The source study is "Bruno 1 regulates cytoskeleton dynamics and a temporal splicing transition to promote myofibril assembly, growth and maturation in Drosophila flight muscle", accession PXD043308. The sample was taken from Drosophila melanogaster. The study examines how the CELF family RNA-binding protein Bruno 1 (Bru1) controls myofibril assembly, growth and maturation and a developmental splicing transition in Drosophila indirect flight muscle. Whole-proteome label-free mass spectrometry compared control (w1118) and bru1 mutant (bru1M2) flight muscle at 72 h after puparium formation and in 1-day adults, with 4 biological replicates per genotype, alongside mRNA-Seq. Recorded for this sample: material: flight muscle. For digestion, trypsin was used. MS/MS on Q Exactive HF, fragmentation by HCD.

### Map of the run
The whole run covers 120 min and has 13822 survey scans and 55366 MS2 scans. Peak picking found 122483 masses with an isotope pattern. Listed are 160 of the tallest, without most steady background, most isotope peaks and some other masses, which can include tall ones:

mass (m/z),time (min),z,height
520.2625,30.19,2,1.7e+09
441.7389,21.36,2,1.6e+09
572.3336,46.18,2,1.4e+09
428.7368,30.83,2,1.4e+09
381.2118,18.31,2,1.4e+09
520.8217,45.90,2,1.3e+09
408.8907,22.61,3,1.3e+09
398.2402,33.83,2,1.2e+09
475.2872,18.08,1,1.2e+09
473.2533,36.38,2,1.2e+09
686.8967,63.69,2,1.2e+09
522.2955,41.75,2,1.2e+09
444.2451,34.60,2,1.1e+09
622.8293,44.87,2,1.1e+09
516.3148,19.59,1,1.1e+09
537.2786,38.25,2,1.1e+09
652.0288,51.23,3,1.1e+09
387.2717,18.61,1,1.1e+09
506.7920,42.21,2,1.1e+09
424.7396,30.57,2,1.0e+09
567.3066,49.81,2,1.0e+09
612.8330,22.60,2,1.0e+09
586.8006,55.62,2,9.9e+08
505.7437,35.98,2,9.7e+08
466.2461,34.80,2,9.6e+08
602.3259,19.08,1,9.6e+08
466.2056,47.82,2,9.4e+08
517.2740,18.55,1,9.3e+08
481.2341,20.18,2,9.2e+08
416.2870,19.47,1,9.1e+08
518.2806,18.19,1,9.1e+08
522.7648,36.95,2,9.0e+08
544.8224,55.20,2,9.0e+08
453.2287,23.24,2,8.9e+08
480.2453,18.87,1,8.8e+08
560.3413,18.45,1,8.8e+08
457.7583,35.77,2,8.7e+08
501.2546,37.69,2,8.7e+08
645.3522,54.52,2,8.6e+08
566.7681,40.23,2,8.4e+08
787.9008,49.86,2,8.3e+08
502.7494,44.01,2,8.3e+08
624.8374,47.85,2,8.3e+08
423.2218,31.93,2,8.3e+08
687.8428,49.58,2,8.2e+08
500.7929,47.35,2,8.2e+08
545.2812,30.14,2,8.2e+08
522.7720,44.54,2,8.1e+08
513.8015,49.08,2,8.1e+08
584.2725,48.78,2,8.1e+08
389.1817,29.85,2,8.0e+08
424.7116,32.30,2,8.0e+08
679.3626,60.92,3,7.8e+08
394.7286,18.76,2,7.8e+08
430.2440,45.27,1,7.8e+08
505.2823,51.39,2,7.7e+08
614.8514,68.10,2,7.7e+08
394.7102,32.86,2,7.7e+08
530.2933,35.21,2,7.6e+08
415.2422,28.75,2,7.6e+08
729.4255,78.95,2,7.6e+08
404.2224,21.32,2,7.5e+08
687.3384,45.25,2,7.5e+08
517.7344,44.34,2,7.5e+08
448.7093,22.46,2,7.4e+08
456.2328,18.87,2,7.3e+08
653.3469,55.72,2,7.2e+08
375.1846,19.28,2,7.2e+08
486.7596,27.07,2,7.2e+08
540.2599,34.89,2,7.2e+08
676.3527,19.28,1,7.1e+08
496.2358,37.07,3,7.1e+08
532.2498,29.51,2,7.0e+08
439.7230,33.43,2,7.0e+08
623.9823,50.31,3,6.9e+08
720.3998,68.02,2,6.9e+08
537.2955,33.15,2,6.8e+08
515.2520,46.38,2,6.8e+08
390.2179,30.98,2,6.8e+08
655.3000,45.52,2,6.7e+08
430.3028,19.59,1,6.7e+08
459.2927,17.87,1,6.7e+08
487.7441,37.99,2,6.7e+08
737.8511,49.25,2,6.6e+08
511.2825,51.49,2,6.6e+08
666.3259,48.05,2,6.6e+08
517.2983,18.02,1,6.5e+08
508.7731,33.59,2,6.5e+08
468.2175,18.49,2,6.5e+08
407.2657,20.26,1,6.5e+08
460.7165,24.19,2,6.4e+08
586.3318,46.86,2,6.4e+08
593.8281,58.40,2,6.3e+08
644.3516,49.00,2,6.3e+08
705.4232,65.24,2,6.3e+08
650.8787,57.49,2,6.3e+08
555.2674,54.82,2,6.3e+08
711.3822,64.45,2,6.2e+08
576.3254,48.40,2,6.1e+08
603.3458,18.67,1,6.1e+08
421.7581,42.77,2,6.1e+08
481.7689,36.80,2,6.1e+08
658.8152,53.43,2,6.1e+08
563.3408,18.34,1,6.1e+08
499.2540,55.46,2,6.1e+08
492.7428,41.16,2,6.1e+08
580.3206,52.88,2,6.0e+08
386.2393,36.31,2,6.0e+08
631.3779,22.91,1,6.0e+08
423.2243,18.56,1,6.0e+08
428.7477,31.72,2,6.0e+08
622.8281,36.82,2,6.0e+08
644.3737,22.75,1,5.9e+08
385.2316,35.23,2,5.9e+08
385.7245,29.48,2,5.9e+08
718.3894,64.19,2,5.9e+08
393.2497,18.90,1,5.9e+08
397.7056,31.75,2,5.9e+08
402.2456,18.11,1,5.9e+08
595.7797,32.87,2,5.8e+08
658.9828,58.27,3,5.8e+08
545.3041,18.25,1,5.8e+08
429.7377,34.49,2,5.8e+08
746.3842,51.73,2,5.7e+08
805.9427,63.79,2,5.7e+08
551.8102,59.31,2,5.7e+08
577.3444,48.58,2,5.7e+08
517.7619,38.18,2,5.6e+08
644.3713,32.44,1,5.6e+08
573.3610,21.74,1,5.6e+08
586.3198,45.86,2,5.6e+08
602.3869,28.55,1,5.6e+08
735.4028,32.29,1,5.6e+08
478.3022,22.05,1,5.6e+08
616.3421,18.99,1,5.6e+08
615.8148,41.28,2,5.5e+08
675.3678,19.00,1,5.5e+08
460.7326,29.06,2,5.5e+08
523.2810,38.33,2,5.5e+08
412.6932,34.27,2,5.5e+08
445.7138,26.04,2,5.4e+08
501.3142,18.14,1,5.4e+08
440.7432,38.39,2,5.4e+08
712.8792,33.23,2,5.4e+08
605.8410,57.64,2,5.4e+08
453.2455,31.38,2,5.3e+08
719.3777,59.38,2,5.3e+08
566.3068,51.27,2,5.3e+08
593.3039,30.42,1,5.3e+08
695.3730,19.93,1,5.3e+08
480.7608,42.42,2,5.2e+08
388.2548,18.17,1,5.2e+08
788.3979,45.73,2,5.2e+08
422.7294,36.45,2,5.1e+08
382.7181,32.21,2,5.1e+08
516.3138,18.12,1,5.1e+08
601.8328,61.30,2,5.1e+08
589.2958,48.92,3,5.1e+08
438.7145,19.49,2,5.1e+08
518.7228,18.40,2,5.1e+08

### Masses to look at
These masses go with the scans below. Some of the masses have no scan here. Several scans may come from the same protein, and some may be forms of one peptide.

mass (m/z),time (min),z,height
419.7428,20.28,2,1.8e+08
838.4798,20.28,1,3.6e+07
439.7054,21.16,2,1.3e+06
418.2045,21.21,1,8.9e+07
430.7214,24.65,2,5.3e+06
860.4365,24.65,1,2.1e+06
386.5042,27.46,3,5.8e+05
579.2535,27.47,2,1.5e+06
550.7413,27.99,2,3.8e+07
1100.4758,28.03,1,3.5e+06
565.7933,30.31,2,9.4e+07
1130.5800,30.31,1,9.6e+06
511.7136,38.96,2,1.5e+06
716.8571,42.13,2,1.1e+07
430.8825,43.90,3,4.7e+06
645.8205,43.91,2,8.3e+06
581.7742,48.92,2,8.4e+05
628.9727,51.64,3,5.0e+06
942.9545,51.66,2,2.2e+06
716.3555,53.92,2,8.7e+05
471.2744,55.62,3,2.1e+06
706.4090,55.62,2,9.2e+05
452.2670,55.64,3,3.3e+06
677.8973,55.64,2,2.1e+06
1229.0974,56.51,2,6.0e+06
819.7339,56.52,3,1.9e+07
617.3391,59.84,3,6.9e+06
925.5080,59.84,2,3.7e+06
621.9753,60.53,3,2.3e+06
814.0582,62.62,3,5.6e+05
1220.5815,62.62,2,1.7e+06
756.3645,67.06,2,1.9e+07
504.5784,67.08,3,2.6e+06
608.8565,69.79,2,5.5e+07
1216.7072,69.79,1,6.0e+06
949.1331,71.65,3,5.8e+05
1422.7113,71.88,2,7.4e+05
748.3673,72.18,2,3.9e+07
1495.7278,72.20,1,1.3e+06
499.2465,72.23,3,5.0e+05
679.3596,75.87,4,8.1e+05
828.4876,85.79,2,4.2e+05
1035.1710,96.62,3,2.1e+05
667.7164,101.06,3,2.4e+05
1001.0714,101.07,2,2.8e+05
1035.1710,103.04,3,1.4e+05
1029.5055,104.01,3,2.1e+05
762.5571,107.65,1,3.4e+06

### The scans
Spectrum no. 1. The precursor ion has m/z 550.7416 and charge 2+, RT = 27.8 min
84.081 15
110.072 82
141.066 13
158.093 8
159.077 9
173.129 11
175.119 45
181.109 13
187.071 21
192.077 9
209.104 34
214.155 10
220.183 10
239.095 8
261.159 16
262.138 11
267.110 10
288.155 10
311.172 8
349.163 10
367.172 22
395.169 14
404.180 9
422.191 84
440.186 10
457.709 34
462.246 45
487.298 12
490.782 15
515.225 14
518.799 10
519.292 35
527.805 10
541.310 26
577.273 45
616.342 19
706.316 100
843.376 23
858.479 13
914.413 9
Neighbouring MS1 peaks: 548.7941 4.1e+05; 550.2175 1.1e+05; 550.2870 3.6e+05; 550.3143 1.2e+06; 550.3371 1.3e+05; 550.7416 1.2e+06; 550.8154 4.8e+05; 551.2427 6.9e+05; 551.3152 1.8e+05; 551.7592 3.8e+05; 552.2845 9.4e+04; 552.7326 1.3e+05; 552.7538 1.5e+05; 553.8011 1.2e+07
Peaks accounted for: {"110.072": "imm. H", "158.093": "y1-NH3", "159.077": "a2", "175.119": "y1", "181.109": "internal-AH-CO", "187.071": "b2", "209.104": "internal-AH", "267.110": "internal-HE", "367.172": "a4", "395.169": "b4", "422.191": "y6^2", "457.709": "y7^2", "462.246": "y3", "515.225": "y8^2", "577.273": "y4", "706.316": "y5", "843.376": "y6", "914.413": "y7"}
Putative IDs:
- ADAHEDWTR	99%
Protein: Alpha-actinin, sarcomeric (Actn, P18091)

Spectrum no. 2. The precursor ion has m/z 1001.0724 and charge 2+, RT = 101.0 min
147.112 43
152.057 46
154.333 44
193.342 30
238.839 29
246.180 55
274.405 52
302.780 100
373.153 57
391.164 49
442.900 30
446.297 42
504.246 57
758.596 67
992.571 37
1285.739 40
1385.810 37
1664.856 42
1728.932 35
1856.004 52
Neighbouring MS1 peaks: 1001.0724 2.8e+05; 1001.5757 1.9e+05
Peaks accounted for: {"147.112": "y1", "246.180": "y2", "373.153": "b3-H2O", "391.164": "b3", "446.297": "y4", "504.246": "b4", "992.571": "precursor-NH3^2", "1285.739": "y11"}
Putative IDs:
- EFNLIVNLVREVESIVK	90%
Protein: Alpha-actinin, sarcomeric (Actn, P18091)

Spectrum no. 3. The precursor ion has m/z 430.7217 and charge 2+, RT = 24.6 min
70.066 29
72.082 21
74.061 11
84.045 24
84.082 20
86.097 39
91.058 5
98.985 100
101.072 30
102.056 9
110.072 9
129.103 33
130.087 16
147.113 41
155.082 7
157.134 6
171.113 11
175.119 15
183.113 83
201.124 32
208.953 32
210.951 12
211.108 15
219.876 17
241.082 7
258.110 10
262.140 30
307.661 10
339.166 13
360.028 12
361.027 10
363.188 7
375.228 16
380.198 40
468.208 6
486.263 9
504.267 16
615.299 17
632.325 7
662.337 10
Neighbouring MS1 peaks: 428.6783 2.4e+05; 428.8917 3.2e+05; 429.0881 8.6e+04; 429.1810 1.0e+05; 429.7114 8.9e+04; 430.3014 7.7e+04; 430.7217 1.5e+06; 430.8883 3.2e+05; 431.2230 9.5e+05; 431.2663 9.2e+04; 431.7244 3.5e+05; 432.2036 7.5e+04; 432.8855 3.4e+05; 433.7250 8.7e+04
Peaks accounted for: {"72.082": "imm. V", "84.045": "imm. E-H2O", "84.082": "imm. K-NH3", "86.097": "imm. L/I", "101.072": "imm. Q", "102.056": "a1", "129.103": "y1-H2O", "130.087": "y1-NH3", "147.113": "y1", "201.124": "a2", "211.108": "b2-H2O", "262.140": "y2", "307.661": "y5-H2O^2", "339.166": "b3-H2O", "375.228": "y3", "468.208": "b4-H2O", "504.267": "y4", "615.299": "y5-NH3", "632.325": "y5"}
Putative IDs:
- EVQELDK	95%
Protein: Large ribosomal subunit protein mL49 (mRpL49, Q9VYI3)

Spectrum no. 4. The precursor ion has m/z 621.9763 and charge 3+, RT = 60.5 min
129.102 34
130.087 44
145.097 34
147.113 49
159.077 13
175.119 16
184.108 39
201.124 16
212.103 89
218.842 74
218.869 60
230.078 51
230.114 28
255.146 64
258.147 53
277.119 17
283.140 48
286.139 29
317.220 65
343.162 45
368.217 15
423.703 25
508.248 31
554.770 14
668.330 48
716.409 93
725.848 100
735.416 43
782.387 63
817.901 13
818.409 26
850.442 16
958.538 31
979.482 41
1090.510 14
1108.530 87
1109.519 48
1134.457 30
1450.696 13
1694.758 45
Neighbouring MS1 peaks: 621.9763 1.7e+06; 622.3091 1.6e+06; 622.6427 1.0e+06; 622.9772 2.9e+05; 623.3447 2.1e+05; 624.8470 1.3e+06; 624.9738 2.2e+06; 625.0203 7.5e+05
Peaks accounted for: {"129.102": "y1-H2O", "130.087": "y1-NH3", "147.113": "y1", "159.077": "internal-GT", "212.103": "b3-H2O", "230.078": "internal-DN", "230.114": "b3", "283.140": "b4-H2O", "286.139": "internal-N[Deamidated]GL", "317.220": "y3", "343.162": "internal-IDN", "368.217": "y6^2", "554.770": "y9^2", "668.330": "y11^2", "725.848": "y12^2", "735.416": "y6", "782.387": "y13^2", "817.901": "y14^2", "818.409": "y14^2 13C", "850.442": "y7", "979.482": "y8", "1090.510": "y9-H2O", "1108.530": "y9", "1450.696": "y12"}
Putative IDs:
- AGTAIDNIEEDFRN[Deamidated]GLK	98%
Protein: Alpha-actinin, sarcomeric (Actn, P18091)

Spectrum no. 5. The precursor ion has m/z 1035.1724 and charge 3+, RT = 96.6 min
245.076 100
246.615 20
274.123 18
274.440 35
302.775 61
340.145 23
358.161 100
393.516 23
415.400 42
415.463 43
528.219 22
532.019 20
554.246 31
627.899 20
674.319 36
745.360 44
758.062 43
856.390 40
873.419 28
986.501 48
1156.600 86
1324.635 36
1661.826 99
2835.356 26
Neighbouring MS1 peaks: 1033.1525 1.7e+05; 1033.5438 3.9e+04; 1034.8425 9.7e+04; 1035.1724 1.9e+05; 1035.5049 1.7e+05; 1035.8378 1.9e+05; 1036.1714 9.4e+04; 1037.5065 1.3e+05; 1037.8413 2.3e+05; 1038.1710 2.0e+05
Peaks accounted for: {"245.076": "b2", "340.145": "b3-H2O", "358.161": "b3", "528.219": "internal-HDQF", "554.246": "b5-H2O", "674.319": "y5", "745.360": "y6", "856.390": "y7-NH3", "873.419": "y7", "986.501": "y8", "1156.600": "y10"}
Putative IDs:
- EDLVDM[Oxidation]FIVHTMEEIQGLIQAHDQFK picked at isotope +1	45%
- EDLVDMFIVHTM[Oxidation]EEIQGLIQAHDQFK picked at isotope +1	45%
Protein: Alpha-actinin, sarcomeric (Actn, P18091)

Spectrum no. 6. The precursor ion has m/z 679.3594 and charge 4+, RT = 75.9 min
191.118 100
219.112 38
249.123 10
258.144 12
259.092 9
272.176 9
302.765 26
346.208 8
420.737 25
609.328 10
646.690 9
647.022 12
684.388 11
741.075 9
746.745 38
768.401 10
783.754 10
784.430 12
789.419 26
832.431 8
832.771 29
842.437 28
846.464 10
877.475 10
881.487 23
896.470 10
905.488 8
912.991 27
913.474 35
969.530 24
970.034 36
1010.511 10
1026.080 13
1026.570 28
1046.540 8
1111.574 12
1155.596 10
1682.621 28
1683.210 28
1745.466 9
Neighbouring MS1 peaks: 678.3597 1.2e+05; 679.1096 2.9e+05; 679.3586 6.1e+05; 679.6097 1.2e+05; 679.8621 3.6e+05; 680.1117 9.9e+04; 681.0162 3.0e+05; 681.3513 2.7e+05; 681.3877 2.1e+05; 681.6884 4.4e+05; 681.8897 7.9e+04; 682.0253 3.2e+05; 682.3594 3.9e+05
Peaks accounted for: {"191.118": "a2", "219.112": "b2", "258.144": "y2-NH3", "346.208": "y3", "646.690": "y16^3", "647.022": "y16^3 13C", "684.388": "y17^3", "789.419": "y19^3", "832.431": "y20^3", "832.771": "y20^3 13C", "877.475": "y14^2", "912.991": "y15^2", "969.530": "y16^2", "970.034": "y16^2 13C", "1026.080": "y17^2"}
Putative IDs:
- AFEEWLLAETMRLERLEHLAQK picked at isotope +1	90%
Protein: Alpha-actinin, sarcomeric (Actn, P18091)

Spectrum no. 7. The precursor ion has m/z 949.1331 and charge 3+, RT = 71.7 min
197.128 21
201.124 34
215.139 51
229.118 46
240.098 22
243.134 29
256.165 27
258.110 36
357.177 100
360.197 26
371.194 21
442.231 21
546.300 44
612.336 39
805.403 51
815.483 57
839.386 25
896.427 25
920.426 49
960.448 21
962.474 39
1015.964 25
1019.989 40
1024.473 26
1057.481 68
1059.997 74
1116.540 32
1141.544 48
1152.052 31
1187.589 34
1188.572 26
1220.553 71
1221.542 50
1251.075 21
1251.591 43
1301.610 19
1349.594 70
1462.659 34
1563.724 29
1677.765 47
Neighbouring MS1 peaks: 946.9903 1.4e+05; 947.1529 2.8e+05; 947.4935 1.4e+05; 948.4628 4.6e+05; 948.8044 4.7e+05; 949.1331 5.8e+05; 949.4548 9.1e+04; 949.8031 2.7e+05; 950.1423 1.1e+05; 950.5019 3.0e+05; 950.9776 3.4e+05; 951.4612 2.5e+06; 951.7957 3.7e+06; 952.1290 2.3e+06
Peaks accounted for: {"197.128": "internal-TL-H2O", "201.124": "a2", "215.139": "internal-TL", "229.118": "b2", "240.098": "internal-EQ-H2O", "243.134": "internal-EL", "256.165": "internal-IAA", "258.110": "internal-EQ", "357.177": "b3", "360.197": "y3", "371.194": "internal-EQI", "442.231": "internal-EQIA", "546.300": "y5", "612.336": "b6", "805.403": "y7", "839.386": "y14^2", "920.426": "y8", "960.448": "y16^2", "1015.964": "y17-NH3^2", "1024.473": "y17^2", "1057.481": "y9", "1059.997": "y18^2", "1116.540": "y19^2", "1152.052": "y20^2", "1187.589": "y21^2", "1220.553": "y10", "1349.594": "y11", "1462.659": "y12", "1563.724": "y13", "1677.765": "y14"}
Putative IDs:
- VEQIAAIAQELNTLEYHDC[Carbamidomethyl]VSVNAR picked at isotope +2	90%
Protein: Alpha-actinin, sarcomeric (Actn, P18091)

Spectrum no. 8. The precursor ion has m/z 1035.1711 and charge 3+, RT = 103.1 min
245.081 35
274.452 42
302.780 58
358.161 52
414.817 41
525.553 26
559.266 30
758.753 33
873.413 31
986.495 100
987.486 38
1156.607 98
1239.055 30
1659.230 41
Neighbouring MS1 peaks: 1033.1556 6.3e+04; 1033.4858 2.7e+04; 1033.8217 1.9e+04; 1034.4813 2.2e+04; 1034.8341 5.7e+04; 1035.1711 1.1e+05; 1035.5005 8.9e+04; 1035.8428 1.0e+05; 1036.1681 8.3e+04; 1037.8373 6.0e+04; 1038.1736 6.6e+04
Peaks accounted for: {"245.081": "b2", "358.161": "b3", "873.413": "y7", "986.495": "y8", "1156.607": "y10"}
Putative IDs:
- EDLVDM[Oxidation]FIVHTMEEIQGLIQAHDQFK picked at isotope +1	35%
- EDLVDMFIVHTM[Oxidation]EEIQGLIQAHDQFK picked at isotope +1	25%
Protein: Alpha-actinin, sarcomeric (Actn, P18091), if the peptide is right

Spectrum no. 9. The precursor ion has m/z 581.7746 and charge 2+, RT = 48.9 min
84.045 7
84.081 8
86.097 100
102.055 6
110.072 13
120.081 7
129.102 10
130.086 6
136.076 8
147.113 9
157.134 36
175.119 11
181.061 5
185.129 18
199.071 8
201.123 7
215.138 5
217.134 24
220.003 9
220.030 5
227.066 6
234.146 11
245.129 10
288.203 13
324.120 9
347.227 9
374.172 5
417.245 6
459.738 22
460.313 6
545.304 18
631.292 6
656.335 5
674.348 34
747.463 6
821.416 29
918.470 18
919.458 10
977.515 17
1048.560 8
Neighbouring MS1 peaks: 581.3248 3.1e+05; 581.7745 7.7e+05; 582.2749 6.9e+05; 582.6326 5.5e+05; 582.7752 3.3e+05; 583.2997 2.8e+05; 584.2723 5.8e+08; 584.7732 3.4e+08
Peaks accounted for: {"84.045": "imm. E-H2O", "86.097": "imm. L/I", "102.055": "a1", "120.081": "imm. F", "175.119": "y1", "217.134": "internal-PF-CO", "227.066": "b2-H2O", "245.129": "internal-PF", "288.203": "y2", "324.120": "b3-H2O", "374.172": "internal-PFE", "417.245": "y3", "459.738": "y7^2", "545.304": "y4", "656.335": "y5-H2O", "674.348": "y5", "821.416": "y6", "918.470": "y7"}
Putative IDs:
- EDPFEQELR	99%
Protein: Aspartyl beta-hydroxylase, isoform H (Asph, A0A0B4K7C1)
Likely interfering peptide: LADDSSLLLSK/2 at m/z 581.33, with y1 147.113, b2 185.129, y2 234.146, y3 347.227, y4 460.313, y7 747.463, y9 977.515

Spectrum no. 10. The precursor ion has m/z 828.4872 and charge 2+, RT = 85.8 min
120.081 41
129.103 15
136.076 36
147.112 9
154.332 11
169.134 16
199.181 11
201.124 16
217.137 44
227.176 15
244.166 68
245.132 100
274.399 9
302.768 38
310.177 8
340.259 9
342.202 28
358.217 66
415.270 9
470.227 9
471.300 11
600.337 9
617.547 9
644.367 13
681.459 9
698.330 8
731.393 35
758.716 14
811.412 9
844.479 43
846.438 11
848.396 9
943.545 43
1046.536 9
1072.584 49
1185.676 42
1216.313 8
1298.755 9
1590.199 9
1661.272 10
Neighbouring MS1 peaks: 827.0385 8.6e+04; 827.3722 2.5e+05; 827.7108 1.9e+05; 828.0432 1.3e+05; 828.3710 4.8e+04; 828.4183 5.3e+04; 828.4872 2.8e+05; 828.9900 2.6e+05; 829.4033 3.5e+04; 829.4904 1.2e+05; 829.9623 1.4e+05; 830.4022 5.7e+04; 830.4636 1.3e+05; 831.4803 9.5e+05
Peaks accounted for: {"129.103": "y1-H2O", "147.112": "y1", "199.181": "internal-LL-CO", "201.124": "internal-IS", "217.137": "a2", "227.176": "internal-LL", "244.166": "y2", "245.132": "b2", "340.259": "internal-LLL", "342.202": "internal-LEV", "358.217": "b3", "471.300": "b4", "644.367": "y6", "731.393": "y7", "844.479": "y8", "943.545": "y9", "1072.584": "y10", "1185.676": "y11", "1298.755": "y12"}
Putative IDs:
- LMLLLEVISGETLPK	99%
Protein: Alpha-actinin, sarcomeric (Actn, P18091)

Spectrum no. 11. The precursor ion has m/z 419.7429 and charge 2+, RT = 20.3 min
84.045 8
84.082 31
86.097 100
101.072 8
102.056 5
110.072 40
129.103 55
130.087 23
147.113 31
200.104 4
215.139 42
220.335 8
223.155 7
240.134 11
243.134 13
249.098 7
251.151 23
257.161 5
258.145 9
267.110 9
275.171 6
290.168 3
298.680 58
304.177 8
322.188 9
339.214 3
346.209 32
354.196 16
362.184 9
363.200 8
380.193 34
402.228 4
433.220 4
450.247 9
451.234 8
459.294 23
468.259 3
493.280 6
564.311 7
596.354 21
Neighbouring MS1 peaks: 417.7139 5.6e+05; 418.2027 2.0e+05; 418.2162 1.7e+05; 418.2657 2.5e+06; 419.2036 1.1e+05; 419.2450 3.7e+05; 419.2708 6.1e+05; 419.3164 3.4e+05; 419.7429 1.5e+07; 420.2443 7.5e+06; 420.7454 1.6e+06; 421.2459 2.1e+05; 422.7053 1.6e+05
Peaks accounted for: {"84.045": "imm. E-H2O", "84.082": "imm. K-NH3", "86.097": "imm. L/I", "101.072": "imm. Q", "102.056": "imm. E", "110.072": "imm. H", "129.103": "y1-H2O", "130.087": "y1-NH3", "147.113": "y1", "200.104": "internal-AQ", "215.139": "a2", "223.155": "internal-HL-CO", "243.134": "b2", "249.098": "internal-EH-H2O", "251.151": "internal-HL", "257.161": "y2-H2O", "258.145": "y2-NH3", "267.110": "internal-EH", "275.171": "y2", "290.168": "y5-NH3^2", "298.680": "y5^2", "322.188": "internal-HLA", "346.209": "y3", "354.196": "y6-H2O^2", "362.184": "b3-H2O", "363.200": "y6^2", "380.193": "b3", "450.247": "internal-HLAQ", "451.234": "internal-EHLA", "459.294": "y4", "493.280": "b4", "564.311": "b5", "596.354": "y5"}
Putative IDs:
- LEHLAQK	99%
Protein: Alpha-actinin, sarcomeric (Actn, P18091)

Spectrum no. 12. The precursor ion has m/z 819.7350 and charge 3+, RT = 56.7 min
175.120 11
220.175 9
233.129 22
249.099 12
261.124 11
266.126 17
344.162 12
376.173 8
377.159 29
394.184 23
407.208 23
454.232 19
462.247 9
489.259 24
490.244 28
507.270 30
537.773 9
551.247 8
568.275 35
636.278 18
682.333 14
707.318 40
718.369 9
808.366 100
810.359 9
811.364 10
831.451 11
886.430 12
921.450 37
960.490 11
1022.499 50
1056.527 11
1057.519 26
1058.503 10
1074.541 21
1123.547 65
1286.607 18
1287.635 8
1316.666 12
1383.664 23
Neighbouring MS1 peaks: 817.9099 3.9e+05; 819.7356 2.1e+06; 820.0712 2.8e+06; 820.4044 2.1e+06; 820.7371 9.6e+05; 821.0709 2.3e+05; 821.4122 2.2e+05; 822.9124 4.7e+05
Peaks accounted for: {"175.120": "y1", "233.129": "internal-PY-CO", "249.099": "b2-NH3", "261.124": "internal-PY", "266.126": "b2", "376.173": "b3-H2O", "377.159": "b3-NH3", "394.184": "b3", "407.208": "y3", "454.232": "internal-LENP", "489.259": "b4-H2O", "490.244": "b4-NH3", "507.270": "b4", "537.773": "b10^2", "568.275": "internal-PGGLEN", "636.278": "y5", "707.318": "y6", "718.369": "b7", "808.366": "y7", "831.451": "b8", "921.450": "y8", "960.490": "b9", "1022.499": "y9", "1056.527": "b10-H2O", "1057.519": "b10-NH3", "1074.541": "b10", "1123.547": "y10", "1286.607": "y11", "1383.664": "y12"}
Putative IDs:
- QHQIPGGLENPYTTLTANDMTR	99%
Protein: Alpha-actinin, sarcomeric (Actn, P18091)

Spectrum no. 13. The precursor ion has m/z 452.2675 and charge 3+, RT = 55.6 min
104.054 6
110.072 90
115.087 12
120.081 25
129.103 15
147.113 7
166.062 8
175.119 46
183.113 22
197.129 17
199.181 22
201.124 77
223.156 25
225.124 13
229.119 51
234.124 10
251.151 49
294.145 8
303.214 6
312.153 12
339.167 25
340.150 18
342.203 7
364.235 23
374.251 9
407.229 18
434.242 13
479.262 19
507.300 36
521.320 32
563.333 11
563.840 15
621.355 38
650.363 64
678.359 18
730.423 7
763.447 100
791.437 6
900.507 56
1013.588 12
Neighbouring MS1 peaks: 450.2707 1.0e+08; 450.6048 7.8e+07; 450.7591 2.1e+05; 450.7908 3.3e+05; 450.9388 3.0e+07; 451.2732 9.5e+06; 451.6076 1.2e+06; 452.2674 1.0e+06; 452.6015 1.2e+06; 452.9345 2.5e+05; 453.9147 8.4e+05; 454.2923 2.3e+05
Peaks accounted for: {"110.072": "imm. H", "120.081": "imm. F", "175.119": "y1", "201.124": "a2", "223.156": "internal-LH-CO", "229.119": "b2", "251.151": "internal-LH", "303.214": "y2", "342.203": "b3", "364.235": "internal-ILH", "374.251": "y3", "479.262": "internal-DILH", "507.300": "y8^2", "521.320": "y4", "563.840": "y9^2", "621.355": "y10^2", "650.363": "y5", "763.447": "y6", "900.507": "y7", "1013.588": "y8"}
Putative IDs:
- IDILHLEFAKR	99%
Protein: Alpha-actinin, sarcomeric (Actn, P18091)

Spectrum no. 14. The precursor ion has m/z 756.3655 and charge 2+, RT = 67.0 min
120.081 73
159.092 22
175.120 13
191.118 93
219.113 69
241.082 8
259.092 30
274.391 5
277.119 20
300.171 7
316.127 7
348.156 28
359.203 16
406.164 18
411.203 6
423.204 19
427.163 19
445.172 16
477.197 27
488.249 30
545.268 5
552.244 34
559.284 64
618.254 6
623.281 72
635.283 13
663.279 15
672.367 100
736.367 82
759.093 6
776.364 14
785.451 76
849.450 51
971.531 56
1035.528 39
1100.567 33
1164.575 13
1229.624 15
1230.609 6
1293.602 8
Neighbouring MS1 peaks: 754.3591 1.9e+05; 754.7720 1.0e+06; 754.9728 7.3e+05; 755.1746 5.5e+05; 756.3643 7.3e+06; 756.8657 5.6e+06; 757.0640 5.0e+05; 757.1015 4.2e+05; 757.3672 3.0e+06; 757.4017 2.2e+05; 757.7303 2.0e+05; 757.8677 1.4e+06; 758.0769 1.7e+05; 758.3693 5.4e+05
Peaks accounted for: {"120.081": "imm. F", "159.092": "imm. W", "175.120": "y1", "191.118": "a2", "219.113": "b2", "241.082": "internal-EE-H2O", "259.092": "internal-EE", "277.119": "internal-FE", "300.171": "internal-WL", "316.127": "internal-EW", "348.156": "b3", "359.203": "y3-CH4SO", "406.164": "internal-FEE", "423.204": "y3", "427.163": "internal-EEW-H2O", "445.172": "internal-EEW", "477.197": "b4", "488.249": "y4-CH4SO", "552.244": "y4", "559.284": "y5-CH4SO", "623.281": "y5", "635.283": "a5", "663.279": "b5", "672.367": "y6-CH4SO", "736.367": "y6", "776.364": "b6", "785.451": "y7-CH4SO", "849.450": "y7", "971.531": "y8-CH4SO", "1035.528": "y8", "1100.567": "y9-CH4SO", "1164.575": "y9", "1229.624": "y10-CH4SO", "1293.602": "y10"}
Putative IDs:
- AFEEWLLAETM[Oxidation]R	99%
Protein: Alpha-actinin, sarcomeric (Actn, P18091)

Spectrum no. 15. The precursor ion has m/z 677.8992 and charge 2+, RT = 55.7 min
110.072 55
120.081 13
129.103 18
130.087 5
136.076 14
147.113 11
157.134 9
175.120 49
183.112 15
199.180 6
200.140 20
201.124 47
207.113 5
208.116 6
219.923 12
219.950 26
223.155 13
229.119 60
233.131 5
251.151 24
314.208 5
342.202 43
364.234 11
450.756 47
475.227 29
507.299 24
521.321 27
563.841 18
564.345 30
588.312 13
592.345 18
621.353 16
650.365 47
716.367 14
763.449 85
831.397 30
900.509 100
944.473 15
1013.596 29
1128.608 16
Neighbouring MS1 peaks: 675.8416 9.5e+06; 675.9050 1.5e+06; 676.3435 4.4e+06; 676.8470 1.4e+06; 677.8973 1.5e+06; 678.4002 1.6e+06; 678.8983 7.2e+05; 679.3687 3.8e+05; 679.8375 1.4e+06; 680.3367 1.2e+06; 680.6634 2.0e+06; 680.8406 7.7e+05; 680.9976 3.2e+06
Same neutral mass as scan 13, in a different charge state and at about the same time. Shared peaks include that scan's y4, y5, y6, y7, y8, y8^2, y9^2 and y10^2.
Peaks accounted for: {"110.072": "imm. H", "120.081": "imm. F", "175.120": "y1", "200.140": "internal-AK", "201.124": "a2", "223.155": "internal-LH-CO", "229.119": "b2", "251.151": "internal-LH", "314.208": "a3", "342.202": "b3", "364.234": "internal-ILH", "450.756": "y7^2", "507.299": "y8^2", "521.321": "y4", "563.841": "y9^2", "592.345": "b5", "621.353": "y10^2", "650.365": "y5", "763.449": "y6", "900.509": "y7", "1013.596": "y8"}
Putative IDs:
- IDILHLEFAKR	99%
Protein: Alpha-actinin, sarcomeric (Actn, P18091)

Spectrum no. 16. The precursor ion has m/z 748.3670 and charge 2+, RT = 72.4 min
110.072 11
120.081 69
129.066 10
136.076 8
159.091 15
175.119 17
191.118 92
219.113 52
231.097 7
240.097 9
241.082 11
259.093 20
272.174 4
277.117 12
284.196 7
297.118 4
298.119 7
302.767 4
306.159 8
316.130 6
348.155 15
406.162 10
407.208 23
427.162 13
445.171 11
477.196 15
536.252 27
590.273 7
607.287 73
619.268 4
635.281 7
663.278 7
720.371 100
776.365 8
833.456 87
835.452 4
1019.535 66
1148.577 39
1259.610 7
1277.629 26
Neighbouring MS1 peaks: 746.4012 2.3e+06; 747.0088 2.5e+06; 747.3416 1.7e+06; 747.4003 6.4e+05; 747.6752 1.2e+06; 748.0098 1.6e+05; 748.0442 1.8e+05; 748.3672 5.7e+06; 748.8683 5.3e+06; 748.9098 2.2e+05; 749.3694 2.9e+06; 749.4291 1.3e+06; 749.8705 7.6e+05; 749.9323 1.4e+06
Compared with scan 14, this peptide measures about 16.00 Da lighter. The peaks in common include scan 14's b2, b3, b4, b5, b6 and y1. Shifted by that mass: scan 14's y3 to 407.208, y4 to 536.252, y5 to 607.287, y6 to 720.371, y7 to 833.456.
Peaks accounted for: {"120.081": "imm. F", "159.091": "imm. W", "175.119": "y1", "191.118": "a2", "219.113": "b2", "231.097": "internal-ET", "241.082": "internal-EE-H2O", "259.093": "internal-EE", "277.117": "internal-FE", "298.119": "internal-EW-H2O", "306.159": "y2", "316.130": "internal-EW", "348.155": "b3", "406.162": "internal-FEE", "407.208": "y3", "427.162": "internal-EEW-H2O", "445.171": "internal-EEW", "477.196": "b4", "536.252": "y4", "607.287": "y5", "635.281": "a5", "663.278": "b5", "720.371": "y6", "776.365": "b6", "833.456": "y7", "1019.535": "y8", "1148.577": "y9", "1259.610": "y10-H2O", "1277.629": "y10"}
Putative IDs:
- AFEEWLLAETMR	99%
Protein: Alpha-actinin, sarcomeric (Actn, P18091)

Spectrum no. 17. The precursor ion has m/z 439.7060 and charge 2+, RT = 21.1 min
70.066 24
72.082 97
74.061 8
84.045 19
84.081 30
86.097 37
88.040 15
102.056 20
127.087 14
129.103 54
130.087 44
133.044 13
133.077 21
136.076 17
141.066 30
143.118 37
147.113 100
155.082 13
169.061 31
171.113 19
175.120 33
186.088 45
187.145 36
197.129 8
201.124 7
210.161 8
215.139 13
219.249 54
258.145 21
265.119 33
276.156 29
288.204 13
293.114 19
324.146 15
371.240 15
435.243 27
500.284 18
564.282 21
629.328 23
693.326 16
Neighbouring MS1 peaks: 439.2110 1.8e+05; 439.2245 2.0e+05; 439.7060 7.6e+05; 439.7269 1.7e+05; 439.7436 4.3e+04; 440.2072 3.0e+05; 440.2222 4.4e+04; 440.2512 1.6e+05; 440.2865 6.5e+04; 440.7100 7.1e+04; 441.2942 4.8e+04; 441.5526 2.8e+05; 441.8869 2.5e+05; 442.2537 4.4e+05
Peaks accounted for: {"84.045": "imm. E-H2O", "86.097": "imm. L/I", "102.056": "imm. E", "169.061": "b2-NH3", "175.120": "y1", "186.088": "b2", "288.204": "y2", "371.240": "y3-CH4SO", "435.243": "y3", "500.284": "y4-CH4SO", "564.282": "y4", "629.328": "y5-CH4SO", "693.326": "y5"}
Putative IDs:
- ANEEM[Oxidation]IR	90%
Protein: Aspartyl beta-hydroxylase, isoform H (Asph, A0A0B4K7C1)

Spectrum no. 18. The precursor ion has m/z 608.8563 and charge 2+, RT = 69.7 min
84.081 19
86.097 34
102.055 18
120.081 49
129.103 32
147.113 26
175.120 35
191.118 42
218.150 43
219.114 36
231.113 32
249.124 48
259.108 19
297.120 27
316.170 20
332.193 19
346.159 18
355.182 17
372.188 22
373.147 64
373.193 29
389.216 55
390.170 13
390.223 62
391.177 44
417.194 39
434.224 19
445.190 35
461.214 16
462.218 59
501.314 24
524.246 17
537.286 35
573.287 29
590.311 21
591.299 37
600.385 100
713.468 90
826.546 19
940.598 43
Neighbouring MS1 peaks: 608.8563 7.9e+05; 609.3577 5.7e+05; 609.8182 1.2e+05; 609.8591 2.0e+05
Peaks accounted for: {"86.097": "imm. L/I", "102.055": "a1", "120.081": "imm. F", "175.120": "y1", "249.124": "a2", "259.108": "b2-H2O", "373.147": "b3-H2O", "501.314": "y4", "600.385": "y5", "713.468": "y6", "826.546": "y7", "940.598": "y8"}
Putative IDs:
- EFNLIVNLVR	99%
Protein: Alpha-actinin, sarcomeric (Actn, P18091)

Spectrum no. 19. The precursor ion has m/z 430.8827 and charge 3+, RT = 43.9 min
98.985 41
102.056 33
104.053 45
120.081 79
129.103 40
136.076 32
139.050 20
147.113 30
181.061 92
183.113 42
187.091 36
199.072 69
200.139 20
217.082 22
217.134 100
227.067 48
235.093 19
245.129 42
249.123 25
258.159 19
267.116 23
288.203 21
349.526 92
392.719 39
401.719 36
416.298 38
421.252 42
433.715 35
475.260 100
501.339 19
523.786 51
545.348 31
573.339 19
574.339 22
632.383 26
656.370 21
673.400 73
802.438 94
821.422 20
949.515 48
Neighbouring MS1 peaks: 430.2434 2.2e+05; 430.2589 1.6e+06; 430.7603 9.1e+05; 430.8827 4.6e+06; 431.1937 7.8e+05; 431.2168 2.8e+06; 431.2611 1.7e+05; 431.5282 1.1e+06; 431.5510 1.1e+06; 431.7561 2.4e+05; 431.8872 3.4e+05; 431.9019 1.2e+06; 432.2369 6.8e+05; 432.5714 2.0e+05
Against scan 9, the neutral mass is about 128.09 Da heavier. Shifted by that mass, divided by the ion's charge: that scan's y2 to 416.298 (y3 here), y4 to 673.400 (y5 here), y5 to 802.438 (y6 here), y6 to 949.515 (y7 here), y7^2 to 523.786 (y8^2 here).
Peaks accounted for: {"102.056": "a1", "120.081": "imm. F", "129.103": "y1-H2O", "147.113": "y1", "200.139": "y3-NH3^2", "217.082": "a2", "217.134": "internal-PF-CO", "227.067": "b2-H2O", "245.129": "internal-PF", "349.526": "y8^3", "392.719": "y6-H2O^2", "416.298": "y3", "475.260": "y7^2", "523.786": "y8^2", "656.370": "y5-NH3", "673.400": "y5", "802.438": "y6", "949.515": "y7"}
Putative IDs:
- EDPFEQELRK	99%
Protein: Aspartyl beta-hydroxylase, isoform H (Asph, A0A0B4K7C1)

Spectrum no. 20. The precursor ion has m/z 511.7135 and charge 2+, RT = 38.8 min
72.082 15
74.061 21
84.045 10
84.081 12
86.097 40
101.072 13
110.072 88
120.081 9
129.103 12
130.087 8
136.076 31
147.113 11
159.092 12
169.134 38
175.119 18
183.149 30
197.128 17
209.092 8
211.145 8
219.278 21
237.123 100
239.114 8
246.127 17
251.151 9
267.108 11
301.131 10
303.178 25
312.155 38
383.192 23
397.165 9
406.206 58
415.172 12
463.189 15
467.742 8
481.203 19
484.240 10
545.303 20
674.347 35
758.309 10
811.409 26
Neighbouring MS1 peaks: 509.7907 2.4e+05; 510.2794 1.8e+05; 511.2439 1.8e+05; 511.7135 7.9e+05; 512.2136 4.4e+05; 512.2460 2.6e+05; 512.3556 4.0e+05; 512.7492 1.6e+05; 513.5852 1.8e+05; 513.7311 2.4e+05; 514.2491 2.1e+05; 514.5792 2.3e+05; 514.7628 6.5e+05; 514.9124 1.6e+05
Peaks accounted for: no ion series assigned
Putative IDs: no reliable match

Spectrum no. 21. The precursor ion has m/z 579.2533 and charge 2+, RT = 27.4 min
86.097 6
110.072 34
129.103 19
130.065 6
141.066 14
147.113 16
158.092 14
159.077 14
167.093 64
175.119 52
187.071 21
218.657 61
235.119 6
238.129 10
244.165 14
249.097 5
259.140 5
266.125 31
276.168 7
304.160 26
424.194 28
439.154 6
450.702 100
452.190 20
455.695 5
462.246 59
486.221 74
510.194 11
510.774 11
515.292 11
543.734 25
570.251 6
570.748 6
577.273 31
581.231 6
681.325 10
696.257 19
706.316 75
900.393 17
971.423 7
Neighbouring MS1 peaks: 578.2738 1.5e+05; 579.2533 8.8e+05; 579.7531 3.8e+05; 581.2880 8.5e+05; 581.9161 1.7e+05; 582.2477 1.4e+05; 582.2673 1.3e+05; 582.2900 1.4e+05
Against scan 1, the neutral mass is about 57.02 Da heavier. The peaks in common include scan 1's b2, y1, y3, y4 and y5. Shifted by that mass, divided by the ion's charge: scan 1's b4 to 452.190, y6 to 900.393, y6^2 to 450.702, y7^2 to 486.221, y8^2 to 543.734.
Peaks accounted for: {"110.072": "imm. H", "158.092": "y1-NH3", "159.077": "a2", "175.119": "y1", "187.071": "b2", "238.129": "internal-AH[Carbamidomethyl]-CO", "259.140": "y2-NH3", "266.125": "internal-AH[Carbamidomethyl]", "276.168": "y2", "424.194": "a4", "439.154": "internal-H[Carbamidomethyl]ED", "450.702": "y6^2", "452.190": "b4", "462.246": "y3", "486.221": "y7^2", "510.194": "internal-DAH[Carbamidomethyl]E", "543.734": "y8^2", "570.251": "precursor-H2O^2", "570.748": "precursor-H2O^2 13C", "577.273": "y4", "581.231": "b5", "696.257": "b6", "706.316": "y5", "900.393": "y6"}
Putative IDs:
- ADAH[Carbamidomethyl]EDWTR	90%
Protein: Alpha-actinin, sarcomeric (Actn, P18091)

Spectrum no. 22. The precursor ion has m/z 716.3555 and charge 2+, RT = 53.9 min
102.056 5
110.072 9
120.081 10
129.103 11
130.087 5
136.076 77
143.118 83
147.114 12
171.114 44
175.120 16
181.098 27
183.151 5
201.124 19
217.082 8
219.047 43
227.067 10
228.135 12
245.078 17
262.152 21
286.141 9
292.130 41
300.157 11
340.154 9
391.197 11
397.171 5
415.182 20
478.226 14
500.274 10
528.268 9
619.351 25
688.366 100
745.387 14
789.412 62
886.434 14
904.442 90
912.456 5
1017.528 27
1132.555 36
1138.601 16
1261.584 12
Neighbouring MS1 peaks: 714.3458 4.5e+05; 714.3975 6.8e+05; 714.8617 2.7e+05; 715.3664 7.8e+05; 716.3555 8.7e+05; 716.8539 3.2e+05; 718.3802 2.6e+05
Peaks accounted for: {"102.056": "imm. E", "143.118": "a2", "171.114": "b2", "175.120": "y1", "201.124": "internal-LS", "217.082": "internal-DT", "227.067": "internal-ED-H2O", "245.078": "internal-ED", "262.152": "y2", "300.157": "b3", "391.197": "y3", "397.171": "b4-H2O", "415.182": "b4", "478.226": "y4", "500.274": "a5", "528.268": "b5", "688.366": "y6", "789.412": "y7", "886.434": "y8-H2O", "904.442": "y8", "1017.528": "y9", "1132.555": "y10", "1261.584": "y11"}
Putative IDs:
- GLEDLDTPLSESR	99%
Protein: Aspartyl beta-hydroxylase, isoform H (Asph, A0A0B4K7C1)

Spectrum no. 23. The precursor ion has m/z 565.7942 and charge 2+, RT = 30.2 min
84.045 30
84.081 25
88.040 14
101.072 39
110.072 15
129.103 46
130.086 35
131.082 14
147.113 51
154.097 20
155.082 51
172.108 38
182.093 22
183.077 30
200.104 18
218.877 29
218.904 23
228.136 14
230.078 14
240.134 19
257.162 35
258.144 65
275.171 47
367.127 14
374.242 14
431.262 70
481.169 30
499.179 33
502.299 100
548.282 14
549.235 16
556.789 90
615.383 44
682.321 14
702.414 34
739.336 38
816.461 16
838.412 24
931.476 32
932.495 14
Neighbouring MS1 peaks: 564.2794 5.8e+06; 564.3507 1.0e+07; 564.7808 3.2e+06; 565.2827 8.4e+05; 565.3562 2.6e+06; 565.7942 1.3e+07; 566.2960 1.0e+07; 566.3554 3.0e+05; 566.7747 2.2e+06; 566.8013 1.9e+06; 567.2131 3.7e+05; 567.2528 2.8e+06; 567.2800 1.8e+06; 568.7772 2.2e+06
Peaks accounted for: {"84.045": "imm. Q-NH3", "84.081": "imm. K-NH3", "88.040": "imm. D", "101.072": "a1", "129.103": "y1-H2O", "130.086": "y1-NH3", "147.113": "y1", "172.108": "a2", "182.093": "b2-H2O", "183.077": "b2-NH3", "200.104": "b2", "228.136": "internal-VQ", "230.078": "internal-DN", "257.162": "y2-H2O", "258.144": "y2-NH3", "275.171": "y2", "374.242": "y3", "431.262": "y4", "499.179": "b5-NH3", "502.299": "y5", "556.789": "precursor-H2O^2", "615.383": "y6", "682.321": "b7-H2O", "702.414": "y7", "739.336": "b8-H2O", "816.461": "y8", "838.412": "b9-H2O"}
Putative IDs:
- QADNSLAGVQK	99%
Protein: Alpha-actinin, sarcomeric (Actn, P18091)

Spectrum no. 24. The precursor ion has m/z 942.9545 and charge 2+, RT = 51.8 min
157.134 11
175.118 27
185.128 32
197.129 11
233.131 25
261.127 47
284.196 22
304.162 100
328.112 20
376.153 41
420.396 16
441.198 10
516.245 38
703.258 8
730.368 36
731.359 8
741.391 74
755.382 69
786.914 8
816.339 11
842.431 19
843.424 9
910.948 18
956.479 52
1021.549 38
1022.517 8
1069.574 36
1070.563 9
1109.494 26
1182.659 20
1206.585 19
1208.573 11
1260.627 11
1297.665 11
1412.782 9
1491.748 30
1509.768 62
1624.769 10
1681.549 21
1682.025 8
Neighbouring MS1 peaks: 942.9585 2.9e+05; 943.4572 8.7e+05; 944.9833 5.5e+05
Peaks accounted for: {"175.118": "y1", "197.129": "b2-CH4SO", "233.131": "a2", "261.127": "b2", "304.162": "y2", "328.112": "internal-DPD", "376.153": "b3", "441.198": "internal-LDPD", "516.245": "y4", "703.258": "b6", "741.391": "y6", "755.382": "y13^2", "816.339": "b7", "842.431": "y7", "956.479": "y8", "1069.574": "y9", "1182.659": "y10", "1297.665": "y11", "1491.748": "y13-H2O", "1509.768": "y13", "1624.769": "y14"}
Putative IDs:
- M[Oxidation]LDPDDLINTPKPDER	99%
Protein: Alpha-actinin, sarcomeric (Actn, P18091)

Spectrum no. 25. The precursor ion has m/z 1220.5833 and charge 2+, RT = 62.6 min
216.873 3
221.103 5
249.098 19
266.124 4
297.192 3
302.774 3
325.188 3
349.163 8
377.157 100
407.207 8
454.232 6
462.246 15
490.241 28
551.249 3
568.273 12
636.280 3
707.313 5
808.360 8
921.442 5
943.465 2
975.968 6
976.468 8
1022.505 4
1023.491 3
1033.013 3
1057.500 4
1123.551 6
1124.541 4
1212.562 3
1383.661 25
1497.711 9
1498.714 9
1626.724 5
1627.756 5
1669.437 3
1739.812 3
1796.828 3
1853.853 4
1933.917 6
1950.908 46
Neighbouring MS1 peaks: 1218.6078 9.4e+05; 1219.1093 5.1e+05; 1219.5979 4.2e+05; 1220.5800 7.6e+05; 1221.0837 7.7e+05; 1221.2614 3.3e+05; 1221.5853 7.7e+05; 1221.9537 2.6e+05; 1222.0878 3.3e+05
Compared with scan 12, this peptide measures about 17.03 Da lighter. Recurring here: that scan's y3, y5, y6, y7, y8, y9, y10 and y12. Shifted by that mass: that scan's b2 to 249.098, b3 to 377.157, b4 to 490.241, b9 to 943.465, b10 to 1057.500.
Peaks accounted for: {"221.103": "a2", "249.098": "b2", "266.124": "internal-HQ", "325.188": "internal-IPGG", "349.163": "a3", "377.157": "b3", "407.207": "y3", "454.232": "internal-LENP", "462.246": "a4", "490.241": "b4", "568.273": "internal-PGGLEN", "636.280": "y5", "707.313": "y6", "808.360": "y7", "921.442": "y8", "943.465": "b9", "975.968": "y18^2", "976.468": "y18^2 13C", "1022.505": "y9", "1023.491": "y19-H2O^2", "1057.500": "b10", "1123.551": "y10", "1124.541": "b21-H2O^2", "1383.661": "y12", "1497.711": "y13", "1498.714": "y13 13C", "1626.724": "y14", "1739.812": "y15", "1796.828": "y16", "1853.853": "y17", "1933.917": "y18-NH3", "1950.908": "y18"}
Putative IDs:
- [Gln->pyro-Glu]-QHQIPGGLENPYTTLTANDMTR	99%
Protein: Alpha-actinin, sarcomeric (Actn, P18091)

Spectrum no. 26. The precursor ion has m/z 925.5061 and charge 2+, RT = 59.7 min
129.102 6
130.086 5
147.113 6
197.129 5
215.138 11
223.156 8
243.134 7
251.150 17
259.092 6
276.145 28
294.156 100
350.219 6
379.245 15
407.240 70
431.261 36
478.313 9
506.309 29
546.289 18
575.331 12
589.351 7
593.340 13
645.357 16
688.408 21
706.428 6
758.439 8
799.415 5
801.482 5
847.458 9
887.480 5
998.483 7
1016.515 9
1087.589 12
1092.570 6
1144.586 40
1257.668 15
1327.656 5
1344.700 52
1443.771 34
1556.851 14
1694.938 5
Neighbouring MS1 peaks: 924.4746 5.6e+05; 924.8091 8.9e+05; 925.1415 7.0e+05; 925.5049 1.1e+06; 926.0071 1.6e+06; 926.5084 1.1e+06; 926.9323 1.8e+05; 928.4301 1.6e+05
Peaks accounted for: {"129.102": "a2", "130.086": "y1-NH3", "147.113": "y1", "215.138": "internal-EI-CO", "223.156": "internal-HL-CO", "243.134": "internal-EI", "251.150": "internal-HL", "259.092": "internal-EE", "276.145": "b3-H2O", "294.156": "b3", "350.219": "internal-VHL", "379.245": "a4", "407.240": "b4", "431.261": "y4", "478.313": "a5", "506.309": "b5", "546.289": "y5", "575.331": "b6-H2O", "593.340": "b6", "645.357": "y6", "688.408": "b7-H2O", "706.428": "b7", "758.439": "y7", "847.458": "y16^2", "887.480": "y8", "1092.570": "b11", "1144.586": "y11", "1257.668": "y12", "1344.700": "y13", "1443.771": "y14", "1556.851": "y15"}
Putative IDs:
- GVHLVSIGAEEIVDGNLK	99%
Protein: Alpha-actinin, sarcomeric (Actn, P18091)

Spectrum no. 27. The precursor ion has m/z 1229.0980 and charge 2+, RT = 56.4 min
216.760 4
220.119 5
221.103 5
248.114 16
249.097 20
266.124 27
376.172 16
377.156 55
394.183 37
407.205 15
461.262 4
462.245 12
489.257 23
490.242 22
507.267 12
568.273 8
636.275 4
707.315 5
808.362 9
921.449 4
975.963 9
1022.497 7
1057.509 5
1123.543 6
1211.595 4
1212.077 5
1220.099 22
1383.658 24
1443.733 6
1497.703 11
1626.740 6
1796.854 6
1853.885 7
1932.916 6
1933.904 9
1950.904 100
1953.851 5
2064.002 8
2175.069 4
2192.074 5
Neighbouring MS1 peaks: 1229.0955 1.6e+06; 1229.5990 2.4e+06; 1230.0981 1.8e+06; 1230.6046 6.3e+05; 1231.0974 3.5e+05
Same neutral mass as scan 12, in a different charge state and at about the same time. Shared peaks include that scan's y3, y5, y6, y7, y8, y9, y10 and y12.
Peaks accounted for: {"248.114": "b2-H2O", "249.097": "b2-NH3", "266.124": "b2", "376.172": "b3-H2O", "377.156": "b3-NH3", "394.183": "b3", "407.205": "y3", "489.257": "b4-H2O", "490.242": "b4-NH3", "507.267": "b4", "568.273": "internal-PGGLEN", "636.275": "y5", "707.315": "y6", "808.362": "y7", "921.449": "y8", "975.963": "y18^2", "1022.497": "y9", "1057.509": "b10-NH3", "1123.543": "y10", "1220.099": "precursor-H2O^2", "1383.658": "y12", "1497.703": "y13", "1626.740": "y14", "1796.854": "y16", "1853.885": "y17", "1932.916": "y18-H2O", "1933.904": "y18-NH3", "1950.904": "y18", "2064.002": "y19", "2192.074": "y20"}
Putative IDs:
- QHQIPGGLENPYTTLTANDMTR	99%
Protein: Alpha-actinin, sarcomeric (Actn, P18091)

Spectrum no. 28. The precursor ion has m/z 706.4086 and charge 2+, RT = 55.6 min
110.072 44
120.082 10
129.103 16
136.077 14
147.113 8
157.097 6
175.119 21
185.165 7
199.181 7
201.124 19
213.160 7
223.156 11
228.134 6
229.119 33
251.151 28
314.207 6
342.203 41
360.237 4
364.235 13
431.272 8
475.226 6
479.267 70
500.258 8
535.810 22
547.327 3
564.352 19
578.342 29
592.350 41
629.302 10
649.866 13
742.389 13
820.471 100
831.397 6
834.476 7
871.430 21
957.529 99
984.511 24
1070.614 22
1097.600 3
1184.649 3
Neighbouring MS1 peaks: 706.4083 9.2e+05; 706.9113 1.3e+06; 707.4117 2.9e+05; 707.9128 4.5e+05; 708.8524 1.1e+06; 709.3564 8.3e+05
Compared with scan 15, the neutral mass is about 57.02 Da heavier. Recurring here: scan 15's b2, b3, b5 and y1. Moved by the same mass, divided by the ion's charge: scan 15's y4 to 578.342, y6 to 820.471, y7 to 957.529, y7^2 to 479.267, y8 to 1070.614.
Peaks accounted for: {"110.072": "imm. H", "120.082": "imm. F", "175.119": "y1", "201.124": "a2", "223.156": "internal-LH-CO", "229.119": "b2", "251.151": "internal-LH", "314.207": "a3", "342.203": "b3", "360.237": "y2", "364.235": "internal-ILH", "431.272": "y3", "479.267": "y7^2", "535.810": "y8^2", "564.352": "a5", "578.342": "y4", "592.350": "b5", "649.866": "y10^2", "820.471": "y6", "834.476": "b7", "957.529": "y7", "1070.614": "y8"}
Putative IDs:
- IDILHLEFAK[Carbamidomethyl]R	90%
Protein: Alpha-actinin, sarcomeric (Actn, P18091)

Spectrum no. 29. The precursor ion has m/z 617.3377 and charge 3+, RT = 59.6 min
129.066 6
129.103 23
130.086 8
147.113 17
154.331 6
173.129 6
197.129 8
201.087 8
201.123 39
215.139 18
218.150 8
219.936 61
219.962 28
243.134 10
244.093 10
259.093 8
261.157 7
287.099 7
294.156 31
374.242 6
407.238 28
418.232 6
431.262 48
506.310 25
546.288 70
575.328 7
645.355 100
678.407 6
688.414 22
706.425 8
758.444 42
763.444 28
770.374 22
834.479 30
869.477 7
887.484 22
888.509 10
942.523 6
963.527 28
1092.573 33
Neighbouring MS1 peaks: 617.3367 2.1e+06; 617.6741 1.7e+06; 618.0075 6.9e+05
Same neutral mass as scan 26, in a different charge state and at about the same time. Shared peaks include scan 26's b7, b11, y1, y4, y5, y6, y7 and y8.
Peaks accounted for: {"129.066": "internal-GA", "129.103": "a2", "130.086": "y1-NH3", "147.113": "y1", "173.129": "internal-SI-CO", "201.087": "internal-AE", "201.123": "internal-SI", "215.139": "internal-EI-CO", "243.134": "internal-EI", "259.093": "internal-EE", "287.099": "internal-DGN", "294.156": "b3", "374.242": "y3", "407.238": "b4", "431.262": "y4", "506.310": "b5", "546.288": "y5", "575.328": "b6-H2O", "645.355": "y6", "688.414": "b7-H2O", "706.425": "b7", "758.444": "y7", "763.444": "b8", "834.479": "b9", "869.477": "y8-H2O", "887.484": "y8", "963.527": "b10", "1092.573": "b11"}
Putative IDs:
- GVHLVSIGAEEIVDGNLK	99%
Protein: Alpha-actinin, sarcomeric (Actn, P18091)

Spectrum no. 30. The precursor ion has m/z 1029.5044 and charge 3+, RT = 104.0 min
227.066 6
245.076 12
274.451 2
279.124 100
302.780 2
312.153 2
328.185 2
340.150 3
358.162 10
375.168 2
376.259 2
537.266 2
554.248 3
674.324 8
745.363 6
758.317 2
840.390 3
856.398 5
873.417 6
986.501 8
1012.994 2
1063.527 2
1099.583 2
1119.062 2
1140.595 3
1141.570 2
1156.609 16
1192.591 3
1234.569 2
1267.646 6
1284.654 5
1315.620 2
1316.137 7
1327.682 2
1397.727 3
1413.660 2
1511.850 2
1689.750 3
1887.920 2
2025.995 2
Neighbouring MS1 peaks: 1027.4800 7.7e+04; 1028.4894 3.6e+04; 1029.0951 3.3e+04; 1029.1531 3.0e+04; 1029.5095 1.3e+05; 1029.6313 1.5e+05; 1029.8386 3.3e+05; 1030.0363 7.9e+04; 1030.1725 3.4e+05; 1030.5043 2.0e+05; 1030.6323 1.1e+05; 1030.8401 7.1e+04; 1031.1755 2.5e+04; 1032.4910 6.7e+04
Peaks accounted for: {"227.066": "b2-H2O", "245.076": "b2", "328.185": "internal-DLV", "340.150": "b3-H2O", "358.162": "b3", "537.266": "y4", "554.248": "b5-H2O", "674.324": "y5", "745.363": "y6", "856.398": "y7-NH3", "873.417": "y7", "986.501": "y8", "1012.994": "y17^2", "1099.583": "y9", "1119.062": "y19^2", "1156.609": "y10", "1192.591": "y20^2", "1267.646": "y11-NH3", "1284.654": "y11", "1315.620": "y22^2", "1397.727": "y12", "1413.660": "b12-H2O", "1689.750": "b14", "1887.920": "y16"}
Putative IDs:
- EDLVDMFIVHTMEEIQGLIQAHDQFK	99%
Protein: Alpha-actinin, sarcomeric (Actn, P18091)

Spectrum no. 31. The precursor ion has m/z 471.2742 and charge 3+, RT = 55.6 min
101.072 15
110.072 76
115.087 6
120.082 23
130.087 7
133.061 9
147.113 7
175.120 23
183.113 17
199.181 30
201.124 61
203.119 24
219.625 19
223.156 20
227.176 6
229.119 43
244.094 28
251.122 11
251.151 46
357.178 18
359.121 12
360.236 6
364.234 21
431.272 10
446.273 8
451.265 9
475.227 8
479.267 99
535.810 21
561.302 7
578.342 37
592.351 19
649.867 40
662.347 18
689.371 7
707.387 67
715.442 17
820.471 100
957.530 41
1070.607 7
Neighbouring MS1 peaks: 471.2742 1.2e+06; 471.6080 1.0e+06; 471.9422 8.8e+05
Same neutral mass as scan 28, in a different charge state and at about the same time. The peaks in common include that scan's y3, y4, y6, y7, y7^2, y8, y8^2 and y10^2.
Peaks accounted for: {"110.072": "imm. H", "120.082": "imm. F", "175.120": "y1", "199.181": "internal-IL-CO", "201.124": "a2", "223.156": "internal-LH-CO", "227.176": "internal-IL", "229.119": "b2", "251.151": "internal-LH", "360.236": "y2", "364.234": "internal-ILH", "431.272": "y3", "479.267": "y7^2", "535.810": "y8^2", "578.342": "y4", "592.351": "b5", "649.867": "y10^2", "689.371": "y5-H2O", "707.387": "y5", "820.471": "y6", "957.530": "y7", "1070.607": "y8"}
Putative IDs:
- IDILHLEFAK[Carbamidomethyl]R	90%
Protein: Alpha-actinin, sarcomeric (Actn, P18091)

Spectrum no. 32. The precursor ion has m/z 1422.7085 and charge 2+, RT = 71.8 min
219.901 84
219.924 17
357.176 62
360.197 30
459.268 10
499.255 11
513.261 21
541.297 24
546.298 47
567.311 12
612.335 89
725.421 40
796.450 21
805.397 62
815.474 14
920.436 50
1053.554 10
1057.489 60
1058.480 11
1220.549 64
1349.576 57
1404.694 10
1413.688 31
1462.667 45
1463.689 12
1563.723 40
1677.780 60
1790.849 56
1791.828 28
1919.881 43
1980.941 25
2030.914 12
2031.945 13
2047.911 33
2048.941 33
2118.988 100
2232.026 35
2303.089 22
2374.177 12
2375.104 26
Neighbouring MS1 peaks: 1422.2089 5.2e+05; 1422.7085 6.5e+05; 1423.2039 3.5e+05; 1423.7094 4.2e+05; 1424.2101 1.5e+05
Peaks accounted for: {"357.176": "b3", "360.197": "y3", "459.268": "y4", "541.297": "b5", "546.298": "y5", "612.335": "b6", "725.421": "b7", "796.450": "b8", "805.397": "y7", "920.436": "y8", "1053.554": "b10", "1057.489": "y9", "1220.549": "y10", "1349.576": "y11", "1413.688": "precursor-NH3^2", "1462.667": "y12", "1563.723": "y13", "1677.780": "y14", "1790.849": "y15", "1919.881": "y16", "2030.914": "y17-NH3", "2047.911": "y17", "2118.988": "y18", "2303.089": "y20", "2374.177": "y21"}
Putative IDs:
- VEQIAAIAQELNTLEYHDC[Carbamidomethyl]VSVNAR picked at isotope +1	99%
Protein: Alpha-actinin, sarcomeric (Actn, P18091)

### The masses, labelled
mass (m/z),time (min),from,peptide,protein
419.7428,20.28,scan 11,LEHLAQK,Actn
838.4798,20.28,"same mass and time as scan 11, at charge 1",LEHLAQK,Actn
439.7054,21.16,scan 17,ANEEM[Oxidation]IR,Asph
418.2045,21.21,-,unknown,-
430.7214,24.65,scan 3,EVQELDK,mRpL49
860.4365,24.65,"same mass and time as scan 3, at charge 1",EVQELDK,mRpL49
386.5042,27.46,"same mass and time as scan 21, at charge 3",ADAH[Carbamidomethyl]EDWTR,Actn
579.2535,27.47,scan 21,ADAH[Carbamidomethyl]EDWTR,Actn
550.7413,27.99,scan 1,ADAHEDWTR,Actn
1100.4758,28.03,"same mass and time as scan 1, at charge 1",ADAHEDWTR,Actn
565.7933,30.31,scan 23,QADNSLAGVQK,Actn
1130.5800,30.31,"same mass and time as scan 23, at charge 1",QADNSLAGVQK,Actn
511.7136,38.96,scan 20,unknown,-
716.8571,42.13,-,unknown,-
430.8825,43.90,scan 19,EDPFEQELRK,Asph
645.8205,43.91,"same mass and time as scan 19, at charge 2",EDPFEQELRK,Asph
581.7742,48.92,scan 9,EDPFEQELR,Asph
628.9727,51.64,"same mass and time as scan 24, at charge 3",M[Oxidation]LDPDDLINTPKPDER,Actn
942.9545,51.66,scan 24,M[Oxidation]LDPDDLINTPKPDER,Actn
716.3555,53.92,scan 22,GLEDLDTPLSESR,Asph
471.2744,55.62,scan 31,IDILHLEFAK[Carbamidomethyl]R,Actn
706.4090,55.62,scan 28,IDILHLEFAK[Carbamidomethyl]R,Actn
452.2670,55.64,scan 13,IDILHLEFAKR,Actn
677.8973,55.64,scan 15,IDILHLEFAKR,Actn
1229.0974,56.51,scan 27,QHQIPGGLENPYTTLTANDMTR,Actn
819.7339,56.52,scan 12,QHQIPGGLENPYTTLTANDMTR,Actn
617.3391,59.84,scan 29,GVHLVSIGAEEIVDGNLK,Actn
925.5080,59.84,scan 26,GVHLVSIGAEEIVDGNLK,Actn
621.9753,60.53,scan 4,AGTAIDNIEEDFRN[Deamidated]GLK,Actn
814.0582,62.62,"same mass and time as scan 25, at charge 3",[Gln->pyro-Glu]-QHQIPGGLENPYTTLTANDMTR,Actn
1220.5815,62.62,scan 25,[Gln->pyro-Glu]-QHQIPGGLENPYTTLTANDMTR,Actn
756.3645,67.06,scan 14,AFEEWLLAETM[Oxidation]R,Actn
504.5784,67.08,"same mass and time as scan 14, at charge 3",AFEEWLLAETM[Oxidation]R,Actn
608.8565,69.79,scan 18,EFNLIVNLVR,Actn
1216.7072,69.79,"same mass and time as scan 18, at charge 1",EFNLIVNLVR,Actn
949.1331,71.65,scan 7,VEQIAAIAQELNTLEYHDC[Carbamidomethyl]VSVNAR picked at isotope +2,Actn
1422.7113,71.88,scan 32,VEQIAAIAQELNTLEYHDC[Carbamidomethyl]VSVNAR picked at isotope +1,Actn
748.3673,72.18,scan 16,AFEEWLLAETMR,Actn
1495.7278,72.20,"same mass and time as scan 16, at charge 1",AFEEWLLAETMR,Actn
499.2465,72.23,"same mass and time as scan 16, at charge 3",AFEEWLLAETMR,Actn
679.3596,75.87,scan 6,AFEEWLLAETMRLERLEHLAQK picked at isotope +1,Actn
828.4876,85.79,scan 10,LMLLLEVISGETLPK,Actn
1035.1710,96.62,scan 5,EDLVDM[Oxidation]FIVHTMEEIQGLIQAHDQFK picked at isotope +1 (site uncertain),Actn
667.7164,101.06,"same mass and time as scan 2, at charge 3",EFNLIVNLVREVESIVK,Actn
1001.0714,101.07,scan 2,EFNLIVNLVREVESIVK,Actn
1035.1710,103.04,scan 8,EDLVDM[Oxidation]FIVHTMEEIQGLIQAHDQFK picked at isotope +1 (only a guess),"Actn, if the peptide is right"
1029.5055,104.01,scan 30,EDLVDMFIVHTMEEIQGLIQAHDQFK,Actn
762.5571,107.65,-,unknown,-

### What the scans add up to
- Scans 1, 2, 4, 5, 6, 7, 10, 11, 12, 13, 14, 15, 16, 18, 21, 23, 24, 25, 26, 27, 28, 29, 30, 31 and 32: 15 peptides of Alpha-actinin, sarcomeric (Actn, P18091). These scans cover residues 51-82, 107-124, 224-239, 333-343, 409-430, 435-443, 483-507, 539-549, 562-587 and 596-634 of its 924 residues. Scan 8 may belong here too.
- Scans 9, 17, 19 and 22: 4 peptides of Aspartyl beta-hydroxylase, isoform H (Asph, A0A0B4K7C1). These scans cover residues 94-106 and 379-395 of its 803 residues.